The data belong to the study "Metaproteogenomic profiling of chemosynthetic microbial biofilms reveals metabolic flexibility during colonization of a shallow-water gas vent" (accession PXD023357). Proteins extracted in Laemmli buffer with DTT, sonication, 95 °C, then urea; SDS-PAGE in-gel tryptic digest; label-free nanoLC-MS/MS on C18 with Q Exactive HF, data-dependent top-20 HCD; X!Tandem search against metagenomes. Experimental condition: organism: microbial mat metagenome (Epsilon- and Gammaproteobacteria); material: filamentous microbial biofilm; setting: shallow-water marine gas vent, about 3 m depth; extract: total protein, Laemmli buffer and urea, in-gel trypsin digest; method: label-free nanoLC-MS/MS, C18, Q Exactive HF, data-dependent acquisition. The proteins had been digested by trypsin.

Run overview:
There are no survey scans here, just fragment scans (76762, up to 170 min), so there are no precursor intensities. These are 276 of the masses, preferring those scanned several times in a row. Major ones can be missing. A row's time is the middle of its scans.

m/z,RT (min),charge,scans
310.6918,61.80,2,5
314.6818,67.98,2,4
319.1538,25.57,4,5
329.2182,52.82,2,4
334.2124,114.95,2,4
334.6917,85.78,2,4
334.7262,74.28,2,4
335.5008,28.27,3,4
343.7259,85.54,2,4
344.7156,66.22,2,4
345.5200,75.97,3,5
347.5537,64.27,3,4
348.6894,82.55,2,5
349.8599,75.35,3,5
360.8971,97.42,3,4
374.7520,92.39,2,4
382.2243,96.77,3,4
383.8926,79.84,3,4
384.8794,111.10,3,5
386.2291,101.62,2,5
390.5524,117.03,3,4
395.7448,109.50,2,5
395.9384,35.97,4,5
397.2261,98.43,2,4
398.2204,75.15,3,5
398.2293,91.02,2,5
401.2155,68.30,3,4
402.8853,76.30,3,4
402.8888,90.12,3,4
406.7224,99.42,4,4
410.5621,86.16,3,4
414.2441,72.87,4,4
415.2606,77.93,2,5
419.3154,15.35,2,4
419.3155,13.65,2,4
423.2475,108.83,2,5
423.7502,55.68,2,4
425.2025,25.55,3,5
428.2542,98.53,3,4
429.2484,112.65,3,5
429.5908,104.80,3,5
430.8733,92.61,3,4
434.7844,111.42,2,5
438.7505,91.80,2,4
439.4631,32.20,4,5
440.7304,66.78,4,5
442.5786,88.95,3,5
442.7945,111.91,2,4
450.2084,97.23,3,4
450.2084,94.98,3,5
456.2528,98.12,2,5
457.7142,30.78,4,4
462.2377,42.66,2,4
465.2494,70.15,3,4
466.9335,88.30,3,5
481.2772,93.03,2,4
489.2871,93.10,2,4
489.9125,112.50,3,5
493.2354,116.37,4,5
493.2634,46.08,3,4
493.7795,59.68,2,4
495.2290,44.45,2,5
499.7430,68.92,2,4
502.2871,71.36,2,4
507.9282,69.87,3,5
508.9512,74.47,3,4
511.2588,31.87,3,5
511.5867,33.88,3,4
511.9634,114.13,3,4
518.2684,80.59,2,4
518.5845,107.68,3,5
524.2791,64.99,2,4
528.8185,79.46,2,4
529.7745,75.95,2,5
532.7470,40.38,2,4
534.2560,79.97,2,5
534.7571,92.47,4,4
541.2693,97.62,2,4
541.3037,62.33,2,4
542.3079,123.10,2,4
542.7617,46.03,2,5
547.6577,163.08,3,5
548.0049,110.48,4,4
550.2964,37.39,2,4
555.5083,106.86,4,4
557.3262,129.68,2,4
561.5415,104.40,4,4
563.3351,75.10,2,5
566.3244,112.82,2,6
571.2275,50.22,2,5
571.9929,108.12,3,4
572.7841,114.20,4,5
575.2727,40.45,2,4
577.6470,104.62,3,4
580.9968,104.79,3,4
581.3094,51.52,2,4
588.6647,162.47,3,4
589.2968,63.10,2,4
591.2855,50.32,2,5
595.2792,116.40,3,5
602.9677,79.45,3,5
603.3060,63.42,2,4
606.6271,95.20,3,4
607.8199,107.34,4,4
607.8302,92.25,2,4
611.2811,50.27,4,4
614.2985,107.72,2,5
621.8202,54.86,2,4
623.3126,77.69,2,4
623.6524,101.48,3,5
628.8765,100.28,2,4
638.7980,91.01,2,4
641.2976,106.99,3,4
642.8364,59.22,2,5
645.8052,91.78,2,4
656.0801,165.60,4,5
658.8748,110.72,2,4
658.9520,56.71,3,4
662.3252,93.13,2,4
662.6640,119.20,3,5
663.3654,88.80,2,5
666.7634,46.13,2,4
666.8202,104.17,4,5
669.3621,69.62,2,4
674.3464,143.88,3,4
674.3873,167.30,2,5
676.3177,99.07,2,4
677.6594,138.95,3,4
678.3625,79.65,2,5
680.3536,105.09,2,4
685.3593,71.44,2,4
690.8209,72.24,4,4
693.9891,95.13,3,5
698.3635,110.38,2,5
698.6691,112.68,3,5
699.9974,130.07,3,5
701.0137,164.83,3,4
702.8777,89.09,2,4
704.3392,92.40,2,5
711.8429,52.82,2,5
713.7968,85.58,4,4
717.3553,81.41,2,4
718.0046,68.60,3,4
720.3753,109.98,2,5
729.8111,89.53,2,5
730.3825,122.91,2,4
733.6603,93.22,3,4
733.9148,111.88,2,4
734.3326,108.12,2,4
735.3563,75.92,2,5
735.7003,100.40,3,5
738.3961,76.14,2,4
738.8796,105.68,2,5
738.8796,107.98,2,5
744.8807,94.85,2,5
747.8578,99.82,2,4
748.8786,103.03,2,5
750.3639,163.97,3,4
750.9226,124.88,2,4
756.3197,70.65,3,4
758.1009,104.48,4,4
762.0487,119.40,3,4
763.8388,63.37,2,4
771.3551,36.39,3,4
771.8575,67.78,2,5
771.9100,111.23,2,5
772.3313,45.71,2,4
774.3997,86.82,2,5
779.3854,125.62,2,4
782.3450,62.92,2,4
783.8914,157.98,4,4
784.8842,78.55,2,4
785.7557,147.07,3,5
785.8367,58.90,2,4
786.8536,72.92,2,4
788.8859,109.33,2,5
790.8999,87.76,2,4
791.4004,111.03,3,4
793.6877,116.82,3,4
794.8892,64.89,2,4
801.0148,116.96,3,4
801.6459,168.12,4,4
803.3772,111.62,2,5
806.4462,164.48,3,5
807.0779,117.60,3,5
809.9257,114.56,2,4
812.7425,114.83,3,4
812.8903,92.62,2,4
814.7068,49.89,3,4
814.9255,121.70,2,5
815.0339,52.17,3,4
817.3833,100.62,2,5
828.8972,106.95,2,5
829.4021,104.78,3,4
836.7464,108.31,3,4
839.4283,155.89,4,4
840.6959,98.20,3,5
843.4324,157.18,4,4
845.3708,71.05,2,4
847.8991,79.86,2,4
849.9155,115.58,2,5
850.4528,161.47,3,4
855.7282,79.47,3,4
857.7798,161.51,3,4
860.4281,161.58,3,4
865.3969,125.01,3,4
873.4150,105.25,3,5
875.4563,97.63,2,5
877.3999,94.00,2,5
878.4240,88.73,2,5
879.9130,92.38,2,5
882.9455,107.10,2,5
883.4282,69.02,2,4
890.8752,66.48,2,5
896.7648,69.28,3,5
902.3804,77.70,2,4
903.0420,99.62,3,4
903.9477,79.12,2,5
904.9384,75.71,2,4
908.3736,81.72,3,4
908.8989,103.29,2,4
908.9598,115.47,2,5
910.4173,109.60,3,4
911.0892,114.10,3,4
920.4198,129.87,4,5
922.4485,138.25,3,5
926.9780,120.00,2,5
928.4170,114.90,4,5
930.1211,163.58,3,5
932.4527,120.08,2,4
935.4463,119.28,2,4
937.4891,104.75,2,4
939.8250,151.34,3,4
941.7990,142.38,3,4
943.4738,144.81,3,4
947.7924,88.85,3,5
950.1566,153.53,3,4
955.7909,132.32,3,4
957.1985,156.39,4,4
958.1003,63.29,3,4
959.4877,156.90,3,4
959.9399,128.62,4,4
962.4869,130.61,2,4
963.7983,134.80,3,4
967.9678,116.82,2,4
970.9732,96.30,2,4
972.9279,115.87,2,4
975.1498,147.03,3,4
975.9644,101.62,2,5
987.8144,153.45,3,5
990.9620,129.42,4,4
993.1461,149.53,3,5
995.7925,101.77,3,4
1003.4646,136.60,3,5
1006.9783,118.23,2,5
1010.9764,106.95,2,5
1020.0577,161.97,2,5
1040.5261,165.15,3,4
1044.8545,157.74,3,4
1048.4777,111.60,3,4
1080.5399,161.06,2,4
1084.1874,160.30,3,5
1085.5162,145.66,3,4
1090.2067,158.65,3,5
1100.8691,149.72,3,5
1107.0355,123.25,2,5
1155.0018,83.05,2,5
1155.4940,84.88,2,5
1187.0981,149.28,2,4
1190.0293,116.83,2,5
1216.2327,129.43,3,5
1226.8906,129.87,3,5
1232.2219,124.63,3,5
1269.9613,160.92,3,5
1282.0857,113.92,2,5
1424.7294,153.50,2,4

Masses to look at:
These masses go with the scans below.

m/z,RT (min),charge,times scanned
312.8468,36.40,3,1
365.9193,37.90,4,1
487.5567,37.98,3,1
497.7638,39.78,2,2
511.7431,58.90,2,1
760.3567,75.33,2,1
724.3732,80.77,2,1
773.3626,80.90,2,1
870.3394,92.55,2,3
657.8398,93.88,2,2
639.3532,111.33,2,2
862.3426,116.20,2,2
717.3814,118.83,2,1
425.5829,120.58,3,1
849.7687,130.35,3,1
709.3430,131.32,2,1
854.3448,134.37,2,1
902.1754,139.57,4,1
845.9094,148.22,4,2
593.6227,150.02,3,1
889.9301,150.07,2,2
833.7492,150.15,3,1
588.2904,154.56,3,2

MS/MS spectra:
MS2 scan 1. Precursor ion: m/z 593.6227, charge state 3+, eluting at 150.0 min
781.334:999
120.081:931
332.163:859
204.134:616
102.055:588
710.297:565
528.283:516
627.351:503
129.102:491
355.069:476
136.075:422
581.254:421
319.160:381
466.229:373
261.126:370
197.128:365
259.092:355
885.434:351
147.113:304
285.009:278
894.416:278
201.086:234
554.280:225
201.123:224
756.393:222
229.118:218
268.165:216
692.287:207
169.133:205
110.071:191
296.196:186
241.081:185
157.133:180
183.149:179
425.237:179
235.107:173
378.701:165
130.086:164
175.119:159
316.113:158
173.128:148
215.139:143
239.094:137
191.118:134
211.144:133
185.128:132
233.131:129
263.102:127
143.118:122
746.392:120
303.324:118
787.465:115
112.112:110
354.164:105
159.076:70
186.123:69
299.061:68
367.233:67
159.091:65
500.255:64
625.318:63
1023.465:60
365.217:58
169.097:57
Sequences that fit:
1) M(+15.99)IAPVVEELAEDFDGK: 0.99
Matched peaks:
mz,ion
102.055,Imm-E
120.081,Imm-F
129.102,y(1)-H2O+
130.086,y(1)-NH3+
147.113,y(1)+
157.133,int(IA-CO)
169.097,int(AP)
185.128,int(IA)
186.123,y(2)-H2O+
197.128,b(2)-CH4SO+
201.086,int(AE)
201.123,int(VE-CO)
204.134,y(2)+
229.118,int(VE)
233.131,a(2)+
235.107,int(DF-CO)
241.081,int(EE-H2O)
259.092,int(EE)
261.126,b(2)+
263.102,int(DF)
268.165,b(3)-CH4SO+
296.196,int(PVV)
316.113,int(AED)
319.160,y(3)+
332.163,b(3)+
365.217,b(4)-CH4SO+
367.233,int(APVV)
425.237,int(PVVE)
466.229,y(4)+
528.283,b(5)+
554.280,int(PVVEE)
581.254,y(5)+
627.351,b(6)+
692.287,y(6)-H2O+
710.297,y(6)+
756.393,b(7)+
781.334,y(7)+
885.434,b(8)+
894.416,y(8)+
1023.465,y(9)+

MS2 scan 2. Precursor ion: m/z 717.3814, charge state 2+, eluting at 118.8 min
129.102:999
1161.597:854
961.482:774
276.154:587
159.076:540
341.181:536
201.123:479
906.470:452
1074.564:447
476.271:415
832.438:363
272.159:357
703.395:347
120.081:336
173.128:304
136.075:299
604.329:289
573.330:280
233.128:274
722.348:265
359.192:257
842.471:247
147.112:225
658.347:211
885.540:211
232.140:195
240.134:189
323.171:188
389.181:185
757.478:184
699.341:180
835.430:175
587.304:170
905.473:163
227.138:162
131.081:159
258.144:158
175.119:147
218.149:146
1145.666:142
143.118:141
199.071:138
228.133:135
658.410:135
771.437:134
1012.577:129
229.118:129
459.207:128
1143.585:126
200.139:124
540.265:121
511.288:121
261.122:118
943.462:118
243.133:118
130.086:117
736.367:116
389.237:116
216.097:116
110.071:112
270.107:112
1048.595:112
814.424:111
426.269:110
Sequences that fit:
1) TGLSLEEVQSLKE as its M+1 isotope: 0.99
Matched peaks:
mz,ion
131.081,a(2)+
159.076,b(2)+
173.128,int(LS-CO)
200.139,int(VQ-CO)
201.123,int(LS)
216.097,int(QS)
228.133,int(VQ)
229.118,int(EV)
243.133,int(LE)
258.144,y(2)-H2O+
272.159,b(3)+
276.154,y(2)+
341.181,b(4)-H2O+
359.192,b(4)+
389.237,y(3)+
459.207,int(SLEE)
476.271,y(4)+
587.304,y(5)-NH3+
604.329,y(5)+
703.395,y(6)+
814.424,y(7)-H2O+
832.438,y(7)+
943.462,y(8)-H2O+
961.482,y(8)+
1074.564,y(9)+
1143.585,y(10)-H2O+
1161.597,y(10)+

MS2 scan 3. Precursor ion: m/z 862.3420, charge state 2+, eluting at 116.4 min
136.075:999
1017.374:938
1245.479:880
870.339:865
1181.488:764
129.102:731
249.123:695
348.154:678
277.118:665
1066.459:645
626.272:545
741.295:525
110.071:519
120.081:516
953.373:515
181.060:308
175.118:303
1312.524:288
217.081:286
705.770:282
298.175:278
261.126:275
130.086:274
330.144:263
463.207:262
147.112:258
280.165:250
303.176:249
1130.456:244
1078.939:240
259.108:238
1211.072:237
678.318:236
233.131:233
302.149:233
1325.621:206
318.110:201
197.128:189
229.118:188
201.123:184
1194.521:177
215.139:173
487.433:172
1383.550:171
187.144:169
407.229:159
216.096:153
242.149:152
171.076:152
Sequences that fit:
1) EFAMDLM(+15.99)EDYC(+57.02)GAR: 0.99
Matched peaks:
mz,ion
120.081,Imm-F
136.075,Imm-Y
175.118,y(1)+
201.123,int(DL-CO)
229.118,int(DL)
233.131,int(LM(+15.99)-CO)
249.123,a(2)+
259.108,b(2)-H2O+
261.126,int(LM(+15.99))
277.118,b(2)+
303.176,y(3)+
318.110,int(AMD)
330.144,b(3)-H2O+
348.154,b(3)+
463.207,y(4)+
626.272,y(5)+
741.295,y(6)+
870.339,y(7)+
953.373,y(8)-CH4SO+
1017.374,y(8)+
1066.459,y(9)-CH4SO+
1130.456,y(9)+
1181.488,y(10)-CH4SO+
1245.479,y(10)+
1312.524,y(11)-CH4SO+

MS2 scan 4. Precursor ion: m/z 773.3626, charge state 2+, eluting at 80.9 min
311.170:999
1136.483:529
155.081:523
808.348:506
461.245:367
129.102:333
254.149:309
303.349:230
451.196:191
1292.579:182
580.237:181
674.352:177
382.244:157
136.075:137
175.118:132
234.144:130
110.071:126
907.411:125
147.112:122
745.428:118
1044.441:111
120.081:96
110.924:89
Sequences that fit:
1) (+26.02)-AGVGVDNVDIEGC(+57.02)SK: 0.90
Matched peaks:
mz,ion
129.102,y(1)-H2O+
147.112,y(1)+
155.081,b(2)+
234.144,y(2)+
254.149,b(3)+
311.170,b(4)+
451.196,y(4)+
580.237,y(5)+
808.348,y(7)+
907.411,y(8)+
1136.483,y(10)+
1292.579,y(12)+

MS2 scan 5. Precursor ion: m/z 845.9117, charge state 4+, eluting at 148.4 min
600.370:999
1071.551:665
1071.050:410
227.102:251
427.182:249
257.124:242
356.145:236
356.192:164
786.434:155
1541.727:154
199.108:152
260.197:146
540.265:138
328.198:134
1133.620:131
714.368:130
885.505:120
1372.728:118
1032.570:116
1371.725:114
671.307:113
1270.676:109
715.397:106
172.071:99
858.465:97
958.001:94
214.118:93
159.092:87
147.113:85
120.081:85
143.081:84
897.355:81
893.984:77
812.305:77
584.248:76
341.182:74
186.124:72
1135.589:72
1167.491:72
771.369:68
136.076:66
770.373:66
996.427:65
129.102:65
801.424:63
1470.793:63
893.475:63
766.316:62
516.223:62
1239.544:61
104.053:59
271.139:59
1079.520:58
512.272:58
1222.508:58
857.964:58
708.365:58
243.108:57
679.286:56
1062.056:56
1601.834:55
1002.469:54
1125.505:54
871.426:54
Sequences that fit:
1) KGFDGRGNYN(+0.98)FGLQEQLMFPEVEFDSIIK as its M+1 isotope: 0.15
2) KGFDGRGN(+0.98)YNFGLQEQLMFPEVEFDSIIK as its M+1 isotope: 0.10
3) KGFDGRGNYNFGLQ(+0.98)EQLMFPEVEFDSIIK as its M+1 isotope: 0.05
4) KGFDGRGNYNFGLQEQ(+0.98)LMFPEVEFDSIIK as its M+1 isotope: 0.05
5) something unlisted: 0.65
Matched peaks for the leading candidate:
mz,ion
104.053,Imm-M
120.081,Imm-F
129.102,y(1)-H2O+
136.076,Imm-Y
147.113,y(1)+
186.124,b(2)+
260.197,y(2)+
1239.544,b(11)-H2O+

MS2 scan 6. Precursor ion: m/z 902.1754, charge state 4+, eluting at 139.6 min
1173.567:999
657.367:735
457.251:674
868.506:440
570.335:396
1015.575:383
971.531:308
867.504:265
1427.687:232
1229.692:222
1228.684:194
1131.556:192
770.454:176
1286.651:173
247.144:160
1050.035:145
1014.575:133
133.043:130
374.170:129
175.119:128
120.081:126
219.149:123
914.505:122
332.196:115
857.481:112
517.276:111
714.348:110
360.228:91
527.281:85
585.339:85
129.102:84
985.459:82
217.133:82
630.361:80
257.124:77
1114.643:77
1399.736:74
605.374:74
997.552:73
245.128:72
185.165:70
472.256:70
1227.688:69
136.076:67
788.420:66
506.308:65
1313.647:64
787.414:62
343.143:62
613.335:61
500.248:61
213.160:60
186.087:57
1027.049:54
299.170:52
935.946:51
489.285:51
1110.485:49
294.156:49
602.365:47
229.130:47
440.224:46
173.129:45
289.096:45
Sequences that fit:
1) FVIISGHGSVSDNNPFESALDC(+57.02)GAC(+57.02)GGSISLPNAR: 0.90
Matched peaks:
mz,ion
120.081,Imm-F
133.043,Imm-C(cam)
175.119,y(1)+
185.165,int(VI-CO)
186.087,int(NA)
213.160,int(VI)
217.133,int(PF-CO)
219.149,a(2)+
229.130,y(4)++
245.128,int(PF)
247.144,b(2)+
289.096,int(C(+57.02)GA)
360.228,b(3)+
374.170,int(PFE)
440.224,y(4)-NH3+
457.251,y(4)+
570.335,y(5)+
657.367,y(6)+
714.348,b(14)++
770.454,y(7)+
857.481,y(8)+
914.505,y(9)+
971.531,y(10)+
997.552,b(10)+
1131.556,y(11)+
1313.647,b(13)+
1427.687,b(14)+

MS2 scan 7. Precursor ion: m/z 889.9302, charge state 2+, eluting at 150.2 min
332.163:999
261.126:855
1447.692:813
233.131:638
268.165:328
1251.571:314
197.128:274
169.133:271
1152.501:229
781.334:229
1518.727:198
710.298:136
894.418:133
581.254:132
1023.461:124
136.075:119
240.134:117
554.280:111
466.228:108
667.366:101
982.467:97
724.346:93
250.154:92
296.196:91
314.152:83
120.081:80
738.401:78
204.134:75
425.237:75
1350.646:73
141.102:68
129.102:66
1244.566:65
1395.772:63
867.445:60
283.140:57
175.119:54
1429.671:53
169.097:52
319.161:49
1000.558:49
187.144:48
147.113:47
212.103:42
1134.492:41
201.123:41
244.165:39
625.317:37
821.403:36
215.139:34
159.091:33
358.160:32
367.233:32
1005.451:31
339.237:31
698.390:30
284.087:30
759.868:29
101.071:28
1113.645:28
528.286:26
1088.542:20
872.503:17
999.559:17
The same neutral mass as scan 1, at another charge and at about the same time. The peaks in common include that scan's y(2)+, y(3)+, y(4)+, y(5)+, y(6)+, y(7)+, y(8)+ and y(9)+.
Sequences that fit:
1) M(+15.99)IAPVVEELAEDFDGK: 0.99
Matched peaks:
mz,ion
120.081,Imm-F
129.102,y(1)-H2O+
141.102,int(AP-CO)
147.113,y(1)+
169.097,int(AP)
197.128,b(2)-CH4SO+
204.134,y(2)+
233.131,a(2)+
261.126,b(2)+
268.165,b(3)-CH4SO+
296.196,int(PVV)
314.152,b(3)-H2O+
319.161,y(3)+
332.163,b(3)+
358.160,int(VEE)
367.233,int(APVV)
425.237,int(PVVE)
466.228,y(4)+
528.286,b(5)+
554.280,int(PVVEE)
581.254,y(5)+
667.366,int(PVVEEL)
710.298,y(6)+
724.346,y(13)++
759.868,y(14)++
781.334,y(7)+
894.418,y(8)+
1005.451,y(9)-H2O+
1023.461,y(9)+
1134.492,y(10)-H2O+
1152.501,y(10)+
1251.571,y(11)+
1350.646,y(12)+
1429.671,y(13)-H2O+
1447.692,y(13)+
1518.727,y(14)+

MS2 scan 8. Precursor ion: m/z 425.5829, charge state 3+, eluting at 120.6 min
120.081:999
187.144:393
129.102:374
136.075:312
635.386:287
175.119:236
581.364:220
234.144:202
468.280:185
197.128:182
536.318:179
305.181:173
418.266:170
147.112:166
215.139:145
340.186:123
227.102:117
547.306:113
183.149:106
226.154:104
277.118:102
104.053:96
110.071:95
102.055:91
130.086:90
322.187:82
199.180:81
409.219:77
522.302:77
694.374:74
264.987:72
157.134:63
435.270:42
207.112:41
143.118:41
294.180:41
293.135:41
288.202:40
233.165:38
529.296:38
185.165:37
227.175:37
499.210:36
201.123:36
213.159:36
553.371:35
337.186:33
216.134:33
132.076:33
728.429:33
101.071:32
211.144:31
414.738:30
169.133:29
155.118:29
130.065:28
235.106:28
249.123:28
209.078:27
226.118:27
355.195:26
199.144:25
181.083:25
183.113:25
Sequences that fit:
1) KPEIIFEIASK: 0.50
2) KPELIFEIASK: 0.50
Matched peaks for the leading candidate:
mz,ion
102.055,Imm-E
120.081,Imm-F
129.102,y(1)-H2O+
130.086,y(1)-NH3+
147.112,y(1)+
201.123,y(4)-NH3++
216.134,y(2)-H2O+
226.154,b(2)+
234.144,y(2)+
305.181,y(3)+
337.186,b(3)-H2O+
340.186,int(PEI)
355.195,b(3)+
418.266,y(4)+
468.280,b(4)+
529.296,y(5)-H2O+
547.306,y(5)+
553.371,a(5)+
581.364,b(5)+
694.374,y(6)+
728.429,b(6)+

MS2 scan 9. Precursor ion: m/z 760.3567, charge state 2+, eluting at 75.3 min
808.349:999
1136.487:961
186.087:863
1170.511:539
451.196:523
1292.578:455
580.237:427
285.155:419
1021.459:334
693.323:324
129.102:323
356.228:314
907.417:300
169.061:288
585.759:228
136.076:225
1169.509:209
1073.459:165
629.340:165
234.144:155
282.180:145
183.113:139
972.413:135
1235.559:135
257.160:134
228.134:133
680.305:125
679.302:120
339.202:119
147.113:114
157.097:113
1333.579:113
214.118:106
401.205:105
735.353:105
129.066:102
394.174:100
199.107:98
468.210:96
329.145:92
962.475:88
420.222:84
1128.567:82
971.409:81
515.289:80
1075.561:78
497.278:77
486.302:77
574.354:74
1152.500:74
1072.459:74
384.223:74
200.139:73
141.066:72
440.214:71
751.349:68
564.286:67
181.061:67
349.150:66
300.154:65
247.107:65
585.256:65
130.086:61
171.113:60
Against scan 4, this peptide measures about 26.01 Da lighter. The peaks in common include that scan's y(1)+, y(2)+, y(4)+, y(5)+, y(7)+, y(8)+, y(10)+ and y(12)+. Shifted by that mass: that scan's b(2)+ to 129.066, b(3)+ to 228.134, b(4)+ to 285.155.
Sequences that fit:
1) AGVGVDNVDIEGC(+57.02)SK: 0.99
Matched peaks:
mz,ion
129.066,b(2)+
129.102,y(1)-H2O+
130.086,y(1)-NH3+
147.113,y(1)+
157.097,int(GV)
200.139,a(3)+
214.118,int(NV)
228.134,b(3)+
234.144,y(2)+
257.160,a(4)+
285.155,b(4)+
300.154,int(IEG)
329.145,int(VDN)
356.228,a(5)+
384.223,b(5)+
394.174,y(3)+
451.196,y(4)+
580.237,y(5)+
693.323,y(6)+
751.349,precursor-H2O++
808.349,y(7)+
907.417,y(8)+
1021.459,y(9)+
1136.487,y(10)+
1235.559,y(11)+
1292.578,y(12)+
Probably co-isolated: GQYPTYEGSDWSK (2+, m/z 759.33): b(2)+ 186.087, b(3)+ 349.150, y(3)+ 420.222, y(6)+ 679.302, y(8)+ 971.409, y(9)+ 1072.459, y(10)+ 1169.509

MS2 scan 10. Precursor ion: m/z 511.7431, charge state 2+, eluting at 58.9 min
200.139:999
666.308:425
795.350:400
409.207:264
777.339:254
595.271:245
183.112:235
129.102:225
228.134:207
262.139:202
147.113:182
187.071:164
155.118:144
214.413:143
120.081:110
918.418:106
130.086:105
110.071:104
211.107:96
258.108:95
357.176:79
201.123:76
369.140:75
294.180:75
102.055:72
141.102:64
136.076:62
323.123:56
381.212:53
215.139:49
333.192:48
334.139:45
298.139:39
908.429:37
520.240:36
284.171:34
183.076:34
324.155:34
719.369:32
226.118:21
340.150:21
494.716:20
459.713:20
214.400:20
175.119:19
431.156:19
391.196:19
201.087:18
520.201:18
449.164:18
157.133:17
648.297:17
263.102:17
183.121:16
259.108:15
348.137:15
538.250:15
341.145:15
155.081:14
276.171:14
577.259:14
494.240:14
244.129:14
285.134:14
Sequences that fit:
1) NLEAGEFDK: 0.99
Matched peaks:
mz,ion
102.055,Imm-E
120.081,Imm-F
129.102,y(1)-H2O+
130.086,y(1)-NH3+
147.113,y(1)+
183.076,int(EA-H2O)
187.071,int(GE)
200.139,a(2)+
201.087,int(EA)
211.107,b(2)-NH3+
228.134,b(2)+
244.129,y(2)-H2O+
258.108,int(EAG)
262.139,y(2)+
263.102,int(FD)
298.139,y(5)++
334.139,int(GEF)
340.150,b(3)-NH3+
357.176,b(3)+
391.196,y(3)-H2O+
409.207,y(3)+
449.164,int(GEFD)
520.240,y(4)-H2O+
538.250,y(4)+
577.259,y(5)-H2O+
595.271,y(5)+
648.297,y(6)-H2O+
666.308,y(6)+
777.339,y(7)-H2O+
795.350,y(7)+
908.429,y(8)+

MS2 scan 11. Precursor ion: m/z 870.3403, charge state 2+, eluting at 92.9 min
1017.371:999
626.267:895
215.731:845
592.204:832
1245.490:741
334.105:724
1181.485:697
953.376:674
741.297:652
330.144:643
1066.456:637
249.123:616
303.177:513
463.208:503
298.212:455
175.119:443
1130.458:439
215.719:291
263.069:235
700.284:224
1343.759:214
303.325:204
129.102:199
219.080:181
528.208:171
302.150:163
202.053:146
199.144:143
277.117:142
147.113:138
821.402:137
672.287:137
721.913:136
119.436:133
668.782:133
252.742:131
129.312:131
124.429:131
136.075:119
Compared with scan 3, this peptide measures about 16.00 Da heavier. The peaks in common include scan 3's y(1)+, y(3)+, y(4)+, y(5)+, y(6)+, y(8)+, y(9)+ and y(10)+.
Sequences that fit:
1) EFAM(+15.99)DLM(+15.99)EDYC(+57.02)GAR: 0.99
Matched peaks:
mz,ion
136.075,Imm-Y
175.119,y(1)+
219.080,int(AM(+15.99))
249.123,a(2)+
263.069,int(M(+15.99)D)
277.117,b(2)+
303.177,y(3)+
330.144,b(3)-H2O+
334.105,int(AM(+15.99)D)
463.208,y(4)+
592.204,b(5)-H2O+
626.267,y(5)+
741.297,y(6)+
953.376,y(8)-CH4SO+
1017.371,y(8)+
1066.456,y(9)-CH4SO+
1130.458,y(9)+
1181.485,y(10)-CH4SO+
1245.490,y(10)+

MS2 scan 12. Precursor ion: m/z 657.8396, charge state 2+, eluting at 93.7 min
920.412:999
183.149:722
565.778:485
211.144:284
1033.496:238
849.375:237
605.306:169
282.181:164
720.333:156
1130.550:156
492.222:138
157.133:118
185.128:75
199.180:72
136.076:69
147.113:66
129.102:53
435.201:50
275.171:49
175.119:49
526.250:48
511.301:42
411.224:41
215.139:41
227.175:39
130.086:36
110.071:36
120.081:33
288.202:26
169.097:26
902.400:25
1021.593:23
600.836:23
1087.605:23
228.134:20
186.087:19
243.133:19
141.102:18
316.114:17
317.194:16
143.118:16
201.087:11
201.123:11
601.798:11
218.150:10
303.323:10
Sequences that fit:
1) LAPIAEDLGC(+57.02)GAK: 0.99
Matched peaks:
mz,ion
129.102,y(1)-H2O+
130.086,y(1)-NH3+
141.102,int(AP-CO)
147.113,y(1)+
157.133,a(2)+
169.097,int(AP)
183.149,int(PI-CO)
185.128,b(2)+
201.087,int(AE)
201.123,y(2)-NH3+
211.144,int(PI)
218.150,y(2)+
275.171,y(3)+
282.181,b(3)+
316.114,int(AED)
411.224,int(PIAE)
435.201,y(4)+
492.222,y(5)+
526.250,int(PIAED)
565.778,y(11)++
605.306,y(6)+
720.333,y(7)+
849.375,y(8)+
902.400,y(9)-H2O+
920.412,y(9)+
1033.496,y(10)+
1130.550,y(11)+

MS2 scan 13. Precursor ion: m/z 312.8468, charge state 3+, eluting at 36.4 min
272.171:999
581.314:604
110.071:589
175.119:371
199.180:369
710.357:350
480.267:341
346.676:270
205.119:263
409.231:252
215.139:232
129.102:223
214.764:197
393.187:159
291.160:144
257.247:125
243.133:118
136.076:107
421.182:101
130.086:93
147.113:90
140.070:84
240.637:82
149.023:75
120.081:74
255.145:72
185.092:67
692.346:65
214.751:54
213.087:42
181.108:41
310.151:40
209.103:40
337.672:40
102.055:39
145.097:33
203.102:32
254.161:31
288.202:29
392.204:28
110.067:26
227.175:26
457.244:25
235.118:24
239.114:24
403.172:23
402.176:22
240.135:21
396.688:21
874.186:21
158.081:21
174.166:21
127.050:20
Sequences that fit:
1) LIETAHPR: 0.99
Matched peaks:
mz,ion
102.055,Imm-E
110.071,Imm-H
175.119,y(1)+
181.108,int(AH-CO)
199.180,a(2)+
205.119,y(3)++
209.103,int(AH)
215.139,int(IE-CO)
227.175,b(2)+
235.118,int(HP)
240.637,y(4)++
243.133,int(IE)
254.161,y(2)-H2O+
255.145,y(2)-NH3+
272.171,y(2)+
291.160,y(5)++
310.151,int(TAH)
346.676,y(6)-H2O++
392.204,y(3)-NH3+
409.231,y(3)+
480.267,y(4)+
581.314,y(5)+
692.346,y(6)-H2O+
710.357,y(6)+

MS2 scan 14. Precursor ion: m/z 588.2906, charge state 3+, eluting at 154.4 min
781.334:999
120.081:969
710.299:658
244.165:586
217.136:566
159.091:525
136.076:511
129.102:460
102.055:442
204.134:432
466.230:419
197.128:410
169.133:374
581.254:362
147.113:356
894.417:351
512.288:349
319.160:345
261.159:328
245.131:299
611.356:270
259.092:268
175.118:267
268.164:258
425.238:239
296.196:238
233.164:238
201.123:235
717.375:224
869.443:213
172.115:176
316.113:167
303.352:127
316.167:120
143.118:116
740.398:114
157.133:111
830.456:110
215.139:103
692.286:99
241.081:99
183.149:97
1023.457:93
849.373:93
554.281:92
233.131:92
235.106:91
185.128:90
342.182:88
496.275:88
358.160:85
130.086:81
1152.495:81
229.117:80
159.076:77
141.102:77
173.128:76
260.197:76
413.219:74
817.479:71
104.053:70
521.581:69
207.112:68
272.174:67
Against scan 7, the neutral mass is about 16.00 Da lighter. Shared peaks include scan 7's y(3)+, y(4)+, y(5)+, y(6)+, y(7)+, y(8)+, y(9)+ and y(10)+. Shifted by that mass: that scan's b(2)+ to 245.131, b(3)+ to 316.167, b(5)+ to 512.288.
Sequences that fit:
1) MIAPVVEELAEDFDGK: 0.99
Matched peaks:
mz,ion
102.055,Imm-E
104.053,Imm-M
120.081,Imm-F
129.102,y(1)-H2O+
130.086,y(1)-NH3+
147.113,y(1)+
157.133,int(IA-CO)
169.133,int(PV-CO)
185.128,int(IA)
197.128,int(PV)
201.123,int(VE-CO)
204.134,y(2)+
217.136,a(2)+
229.117,int(VE)
241.081,int(EE-H2O)
245.131,b(2)+
259.092,int(EE)
268.164,int(APV)
296.196,int(PVV)
316.113,int(AED)
316.167,b(3)+
319.160,y(3)+
358.160,int(VEE)
413.219,b(4)+
425.238,int(PVVE)
466.230,y(4)+
512.288,b(5)+
554.281,int(PVVEE)
581.254,y(5)+
611.356,b(6)+
692.286,y(6)-H2O+
710.299,y(6)+
740.398,b(7)+
781.334,y(7)+
869.443,b(8)+
894.417,y(8)+
1023.457,y(9)+
1152.495,y(10)+

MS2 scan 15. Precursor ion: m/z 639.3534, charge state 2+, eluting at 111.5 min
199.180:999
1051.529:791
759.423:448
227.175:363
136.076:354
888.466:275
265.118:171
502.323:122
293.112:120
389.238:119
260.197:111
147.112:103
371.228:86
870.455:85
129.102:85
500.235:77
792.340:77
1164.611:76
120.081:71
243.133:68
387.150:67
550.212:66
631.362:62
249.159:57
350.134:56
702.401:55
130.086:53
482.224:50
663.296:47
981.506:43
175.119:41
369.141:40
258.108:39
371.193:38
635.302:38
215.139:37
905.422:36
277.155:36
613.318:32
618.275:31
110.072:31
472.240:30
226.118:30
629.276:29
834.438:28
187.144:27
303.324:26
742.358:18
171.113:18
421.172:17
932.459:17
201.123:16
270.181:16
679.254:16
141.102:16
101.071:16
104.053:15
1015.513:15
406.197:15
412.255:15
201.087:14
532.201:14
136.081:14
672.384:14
Sequences that fit:
1) IIYEGAEIELK: 0.99
Matched peaks:
mz,ion
129.102,y(1)-H2O+
130.086,y(1)-NH3+
136.076,Imm-Y
147.112,y(1)+
199.180,a(2)+
201.087,int(AE)
215.139,int(EI-CO)
227.175,b(2)+
243.133,int(EI)
249.159,int(IY-CO)
258.108,int(EGA)
260.197,y(2)+
265.118,int(YE-CO)
277.155,int(IY)
293.112,int(YE)
350.134,int(YEG)
371.193,int(GAEI)
371.228,y(3)-H2O+
387.150,int(EGAE)
389.238,y(3)+
406.197,int(IYE)
421.172,int(YEGA)
502.323,y(4)+
631.362,y(5)+
702.401,y(6)+
759.423,y(7)+
870.455,y(8)-H2O+
888.466,y(8)+
1051.529,y(9)+
1164.611,y(10)+

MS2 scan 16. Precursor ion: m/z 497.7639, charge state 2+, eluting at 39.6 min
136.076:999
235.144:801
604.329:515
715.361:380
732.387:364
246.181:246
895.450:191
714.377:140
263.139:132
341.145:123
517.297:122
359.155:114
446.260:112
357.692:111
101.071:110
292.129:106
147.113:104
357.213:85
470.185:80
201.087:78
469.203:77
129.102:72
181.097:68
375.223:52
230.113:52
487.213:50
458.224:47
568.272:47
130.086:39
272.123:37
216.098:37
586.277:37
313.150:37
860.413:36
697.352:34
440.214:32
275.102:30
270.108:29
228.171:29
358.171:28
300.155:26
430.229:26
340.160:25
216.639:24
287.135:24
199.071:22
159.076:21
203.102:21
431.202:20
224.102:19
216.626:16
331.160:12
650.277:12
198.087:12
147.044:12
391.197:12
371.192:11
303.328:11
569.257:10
Sequences that fit:
1) VYQSAAEVK: 0.99
Matched peaks:
mz,ion
101.071,Imm-Q
129.102,y(1)-H2O+
130.086,y(1)-NH3+
136.076,Imm-Y
147.113,y(1)+
159.076,int(SA)
198.087,int(QS-H2O)
201.087,int(AE)
216.098,int(QS)
228.171,y(2)-H2O+
230.113,int(SAA)
235.144,a(2)+
246.181,y(2)+
263.139,b(2)+
272.123,int(AAE)
287.135,int(QSA)
292.129,int(YQ)
300.155,int(AEV)
357.213,y(3)-H2O+
357.692,y(7)-H2O++
358.171,int(QSAA)
359.155,int(SAAE)
371.192,int(AAEV)
375.223,y(3)+
391.197,b(3)+
446.260,y(4)+
517.297,y(5)+
604.329,y(6)+
714.377,y(7)-H2O+
715.361,y(7)-NH3+
732.387,y(7)+
895.450,y(8)+

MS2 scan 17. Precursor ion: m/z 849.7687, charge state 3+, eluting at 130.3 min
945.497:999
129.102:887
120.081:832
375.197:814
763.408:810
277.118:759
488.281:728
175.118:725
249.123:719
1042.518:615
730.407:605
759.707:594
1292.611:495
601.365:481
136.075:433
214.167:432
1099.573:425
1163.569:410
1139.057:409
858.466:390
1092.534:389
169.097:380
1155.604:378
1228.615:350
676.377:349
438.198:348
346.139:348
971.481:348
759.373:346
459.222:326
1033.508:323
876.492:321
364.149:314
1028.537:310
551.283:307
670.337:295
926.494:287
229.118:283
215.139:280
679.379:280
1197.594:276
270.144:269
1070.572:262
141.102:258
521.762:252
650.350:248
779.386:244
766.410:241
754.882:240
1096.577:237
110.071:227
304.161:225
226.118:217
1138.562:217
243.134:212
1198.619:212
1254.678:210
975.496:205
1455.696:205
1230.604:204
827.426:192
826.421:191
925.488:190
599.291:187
Sequences that fit:
1) FESIKPPQDIVEAM(+15.99)SQEIIAER as its M+1 isotope: 0.99
Matched peaks:
mz,ion
120.081,Imm-F
175.118,y(1)+
215.139,int(EI-CO)
226.118,int(PQ)
229.118,int(DI)
243.134,int(EI)
249.123,a(2)+
277.118,b(2)+
304.161,y(2)+
346.139,b(3)-H2O+
364.149,b(3)+
375.197,y(3)+
438.198,int(PPQD)
459.222,b(4)-H2O+
488.281,y(4)+
521.762,b(9)++
551.283,int(PPQDI)
601.365,y(5)+
650.350,int(PPQDIV)
730.407,y(6)+
858.466,y(7)+
945.497,y(8)+
971.481,y(17)++
1028.537,y(9)-CH4SO+
1042.518,b(9)+
1092.534,y(9)+
1099.573,y(10)-CH4SO+
1155.604,b(10)+
1163.569,y(10)+
1228.615,y(11)-CH4SO+
1254.678,b(11)+
1292.611,y(11)+

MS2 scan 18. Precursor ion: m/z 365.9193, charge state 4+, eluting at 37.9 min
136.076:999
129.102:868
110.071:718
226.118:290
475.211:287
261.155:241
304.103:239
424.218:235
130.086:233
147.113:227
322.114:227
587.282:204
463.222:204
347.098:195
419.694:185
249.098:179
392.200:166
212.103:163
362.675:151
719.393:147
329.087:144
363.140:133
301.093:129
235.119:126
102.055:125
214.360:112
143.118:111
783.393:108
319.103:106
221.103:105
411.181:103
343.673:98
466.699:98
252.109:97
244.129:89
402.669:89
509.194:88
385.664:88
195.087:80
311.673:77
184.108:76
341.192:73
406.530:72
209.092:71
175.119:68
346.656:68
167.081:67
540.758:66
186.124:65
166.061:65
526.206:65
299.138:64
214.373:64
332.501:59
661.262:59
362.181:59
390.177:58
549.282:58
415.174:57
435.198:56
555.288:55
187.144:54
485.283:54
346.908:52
Sequences that fit:
1) NEHIENHYYNK: 0.50
2) NEHLENHYYNK: 0.50
Matched peaks for the leading candidate:
mz,ion
102.055,Imm-E
110.071,Imm-H
129.102,y(1)-H2O+
130.086,y(1)-NH3+
136.076,Imm-Y
147.113,y(1)+
244.129,y(2)-NH3+
252.109,int(NH)
261.155,y(2)+
362.675,y(5)++
363.140,b(3)-H2O+
406.530,y(9)+++
411.181,y(6)-NH3++
415.174,int(NHY)
419.694,y(6)++
424.218,y(3)+
475.211,y(7)-H2O++
540.758,y(8)++
587.282,y(4)+

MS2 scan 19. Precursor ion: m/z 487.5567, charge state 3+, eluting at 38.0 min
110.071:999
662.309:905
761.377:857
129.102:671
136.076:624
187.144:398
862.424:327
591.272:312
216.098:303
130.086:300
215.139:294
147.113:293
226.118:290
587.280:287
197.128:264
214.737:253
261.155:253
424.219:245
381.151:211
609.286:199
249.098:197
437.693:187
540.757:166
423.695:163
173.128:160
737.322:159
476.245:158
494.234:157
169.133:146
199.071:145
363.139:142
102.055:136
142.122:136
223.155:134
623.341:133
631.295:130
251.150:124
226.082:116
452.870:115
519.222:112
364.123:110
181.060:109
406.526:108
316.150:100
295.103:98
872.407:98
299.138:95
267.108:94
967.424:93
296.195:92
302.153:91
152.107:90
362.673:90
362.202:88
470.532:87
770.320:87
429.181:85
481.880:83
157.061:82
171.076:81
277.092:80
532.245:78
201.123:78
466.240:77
Sequences that fit:
1) NEHIENHYYNK: 0.50
2) NEHLENHYYNK: 0.50
Matched peaks for the leading candidate:
mz,ion
102.055,Imm-E
110.071,Imm-H
129.102,y(1)-H2O+
130.086,y(1)-NH3+
136.076,Imm-Y
147.113,y(1)+
216.098,a(2)+
226.082,b(2)-H2O+
261.155,y(2)+
362.673,y(5)++
363.139,b(3)-H2O+
364.123,b(3)-NH3+
381.151,b(3)+
406.526,y(9)+++
424.219,y(3)+
429.181,b(7)-NH3++
437.693,b(7)++
466.240,a(4)+
481.880,precursor-NH3+++
494.234,b(4)+
519.222,b(8)++
532.245,y(8)-NH3++
540.757,y(8)++
587.280,y(4)+
609.286,y(9)++
737.322,b(6)+
967.424,y(7)+

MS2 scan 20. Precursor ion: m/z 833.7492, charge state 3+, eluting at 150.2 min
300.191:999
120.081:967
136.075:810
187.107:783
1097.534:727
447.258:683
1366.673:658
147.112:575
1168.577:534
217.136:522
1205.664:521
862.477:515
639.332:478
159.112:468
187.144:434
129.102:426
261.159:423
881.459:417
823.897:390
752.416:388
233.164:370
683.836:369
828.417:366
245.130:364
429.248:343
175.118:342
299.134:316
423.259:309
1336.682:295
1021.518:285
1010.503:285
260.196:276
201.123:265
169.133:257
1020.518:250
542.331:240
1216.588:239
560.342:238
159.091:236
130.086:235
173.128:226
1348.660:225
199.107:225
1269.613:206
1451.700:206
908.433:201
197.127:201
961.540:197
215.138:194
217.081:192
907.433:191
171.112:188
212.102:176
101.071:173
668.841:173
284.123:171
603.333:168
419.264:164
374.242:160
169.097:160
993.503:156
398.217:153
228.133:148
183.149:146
Sequences that fit:
1) SVLFIMGSPGGSPTASEELSEYLK: 0.99
Matched peaks:
mz,ion
120.081,Imm-F
129.102,y(1)-H2O+
130.086,y(1)-NH3+
136.075,Imm-Y
147.112,y(1)+
159.112,a(2)+
169.097,b(2)-H2O+
171.112,int(PT-CO)
173.128,int(LS-CO)
187.107,b(2)+
199.107,int(PT)
201.123,int(LS)
212.102,int(PGG)
217.081,int(SE)
217.136,int(IM-CO)
233.164,int(LF-CO)
245.130,int(IM)
260.196,y(2)+
261.159,int(LF)
299.134,int(GSPG)
300.191,b(3)+
374.242,int(LFI)
419.264,a(4)+
423.259,y(3)+
429.248,b(4)-H2O+
447.258,b(4)+
542.331,b(5)-H2O+
560.342,b(5)+
639.332,y(5)+
683.836,y(12)++
752.416,y(6)+
823.897,y(16)-H2O++
881.459,y(7)+
1010.503,y(8)+
1097.534,y(9)+
1168.577,y(10)+
1269.613,y(11)+
1348.660,y(12)-H2O+
1366.673,y(12)+

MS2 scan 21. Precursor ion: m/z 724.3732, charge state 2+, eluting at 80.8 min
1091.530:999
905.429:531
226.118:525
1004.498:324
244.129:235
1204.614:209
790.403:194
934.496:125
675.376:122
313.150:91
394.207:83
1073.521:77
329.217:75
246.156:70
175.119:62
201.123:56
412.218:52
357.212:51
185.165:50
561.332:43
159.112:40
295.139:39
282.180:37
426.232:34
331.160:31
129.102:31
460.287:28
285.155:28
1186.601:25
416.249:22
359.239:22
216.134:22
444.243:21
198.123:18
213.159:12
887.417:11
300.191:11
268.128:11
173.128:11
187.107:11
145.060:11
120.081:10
Sequences that fit:
1) GSVISVDDNTVVSR: 0.99
Matched peaks:
mz,ion
145.060,b(2)+
159.112,int(SV-CO)
173.128,int(IS-CO)
175.119,y(1)+
185.165,int(VI-CO)
187.107,int(SV)
201.123,int(IS)
213.159,int(VI)
216.134,a(3)+
226.118,b(3)-H2O+
244.129,b(3)+
282.180,int(SVI-H2O)
300.191,int(SVI)
329.217,a(4)+
357.212,b(4)+
416.249,a(5)+
426.232,b(5)-H2O+
444.243,b(5)+
460.287,y(4)+
561.332,y(5)+
675.376,y(6)+
790.403,y(7)+
887.417,b(9)+
905.429,y(8)+
1004.498,y(9)+
1073.521,y(10)-H2O+
1091.530,y(10)+
1186.601,b(12)+
1204.614,y(11)+

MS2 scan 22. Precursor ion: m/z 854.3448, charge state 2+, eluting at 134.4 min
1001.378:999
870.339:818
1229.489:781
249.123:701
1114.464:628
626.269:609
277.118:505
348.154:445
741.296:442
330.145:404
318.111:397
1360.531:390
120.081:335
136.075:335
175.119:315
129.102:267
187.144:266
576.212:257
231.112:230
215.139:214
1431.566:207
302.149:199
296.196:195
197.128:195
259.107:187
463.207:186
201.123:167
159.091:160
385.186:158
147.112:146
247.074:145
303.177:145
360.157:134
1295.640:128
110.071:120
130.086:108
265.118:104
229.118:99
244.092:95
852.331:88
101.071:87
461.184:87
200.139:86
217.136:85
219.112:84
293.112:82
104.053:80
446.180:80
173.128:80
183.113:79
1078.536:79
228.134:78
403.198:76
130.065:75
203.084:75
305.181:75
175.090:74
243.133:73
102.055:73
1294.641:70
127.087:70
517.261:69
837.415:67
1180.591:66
Against scan 3, the neutral mass is about 15.99 Da lighter. Recurring here: scan 3's b(2)+, b(3)+, y(1)+, y(3)+, y(4)+, y(5)+, y(6)+ and y(7)+. Shifted by that mass: scan 3's y(8)+ to 1001.378, y(9)+ to 1114.464, y(10)+ to 1229.489.
Sequences that fit:
1) EFAMDLMEDYC(+57.02)GAR: 0.99
Matched peaks:
mz,ion
102.055,a(1)+
104.053,Imm-M
120.081,Imm-F
136.075,Imm-Y
175.090,int(AM-CO)
175.119,y(1)+
201.123,int(DL-CO)
203.084,int(AM)
219.112,int(FA)
229.118,int(DL)
247.074,int(MD)
249.123,a(2)+
259.107,b(2)-H2O+
277.118,b(2)+
303.177,y(3)+
318.111,int(AMD)
330.145,b(3)-H2O+
348.154,b(3)+
360.157,int(MDL)
446.180,y(4)-NH3+
461.184,b(4)-H2O+
463.207,y(4)+
576.212,b(5)-H2O+
626.269,y(5)+
741.296,y(6)+
852.331,y(7)-H2O+
870.339,y(7)+
1001.378,y(8)+
1114.464,y(9)+
1229.489,y(10)+
1360.531,y(11)+
1431.566,y(12)+

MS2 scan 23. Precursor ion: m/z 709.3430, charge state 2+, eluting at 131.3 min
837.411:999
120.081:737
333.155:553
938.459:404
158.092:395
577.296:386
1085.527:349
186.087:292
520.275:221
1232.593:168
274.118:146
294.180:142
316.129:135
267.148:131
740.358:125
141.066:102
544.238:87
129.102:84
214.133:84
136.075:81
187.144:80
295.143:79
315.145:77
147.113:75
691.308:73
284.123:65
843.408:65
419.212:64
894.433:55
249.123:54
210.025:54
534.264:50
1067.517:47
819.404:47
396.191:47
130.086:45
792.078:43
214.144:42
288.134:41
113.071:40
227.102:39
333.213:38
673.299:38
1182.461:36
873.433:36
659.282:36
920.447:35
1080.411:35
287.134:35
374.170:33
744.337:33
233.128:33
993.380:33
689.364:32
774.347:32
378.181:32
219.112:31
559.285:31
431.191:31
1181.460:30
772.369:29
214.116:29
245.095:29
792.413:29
Sequences that fit:
1) NAFFTPYGPEFK: 0.99
Matched peaks:
mz,ion
120.081,Imm-F
129.102,y(1)-H2O+
130.086,y(1)-NH3+
136.075,Imm-Y
147.113,y(1)+
158.092,a(2)+
186.087,b(2)+
219.112,int(AF)
227.102,int(PE)
249.123,int(FT)
267.148,int(FF-CO)
284.123,int(GPE)
294.180,y(2)+
295.143,int(FF)
315.145,b(3)-H2O+
316.129,b(3)-NH3+
333.155,b(3)+
374.170,int(PEF)
378.181,int(FFT-H2O)
396.191,int(FFT)
419.212,y(7)++
431.191,int(GPEF)
520.275,y(4)+
534.264,y(9)-H2O++
544.238,int(PYGPE)
559.285,y(5)-H2O+
577.296,y(5)+
691.308,int(PYGPEF)
740.358,y(6)+
819.404,y(7)-H2O+
837.411,y(7)+
920.447,y(8)-H2O+
938.459,y(8)+
1067.517,y(9)-H2O+
1085.527,y(9)+
1232.593,y(10)+

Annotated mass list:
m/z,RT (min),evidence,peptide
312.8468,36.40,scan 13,LIETAHPR
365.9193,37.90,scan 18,NEHIENHYYNK (I or L uncertain)
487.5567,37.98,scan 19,NEHIENHYYNK (I or L uncertain)
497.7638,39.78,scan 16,VYQSAAEVK
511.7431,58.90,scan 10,NLEAGEFDK
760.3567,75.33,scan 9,AGVGVDNVDIEGC(+57.02)SK
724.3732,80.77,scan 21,GSVISVDDNTVVSR
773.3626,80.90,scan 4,(+26.02)-AGVGVDNVDIEGC(+57.02)SK
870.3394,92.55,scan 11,EFAM(+15.99)DLM(+15.99)EDYC(+57.02)GAR
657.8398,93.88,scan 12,LAPIAEDLGC(+57.02)GAK
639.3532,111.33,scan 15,IIYEGAEIELK
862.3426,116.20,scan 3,EFAMDLM(+15.99)EDYC(+57.02)GAR
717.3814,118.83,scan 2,TGLSLEEVQSLKE as its M+1 isotope
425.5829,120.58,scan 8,KPEIIFEIASK (I or L uncertain)
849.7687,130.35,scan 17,FESIKPPQDIVEAM(+15.99)SQEIIAER as its M+1 isotope
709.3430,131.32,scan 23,NAFFTPYGPEFK
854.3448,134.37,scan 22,EFAMDLMEDYC(+57.02)GAR
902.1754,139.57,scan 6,FVIISGHGSVSDNNPFESALDC(+57.02)GAC(+57.02)GGSISLPNAR
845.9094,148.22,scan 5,KGFDGRGNYN(+0.98)FGLQEQLMFPEVEFDSIIK as its M+1 isotope (only a guess)
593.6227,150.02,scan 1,M(+15.99)IAPVVEELAEDFDGK
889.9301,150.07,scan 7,M(+15.99)IAPVVEELAEDFDGK
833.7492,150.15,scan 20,SVLFIMGSPGGSPTASEELSEYLK
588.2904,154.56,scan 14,MIAPVVEELAEDFDGK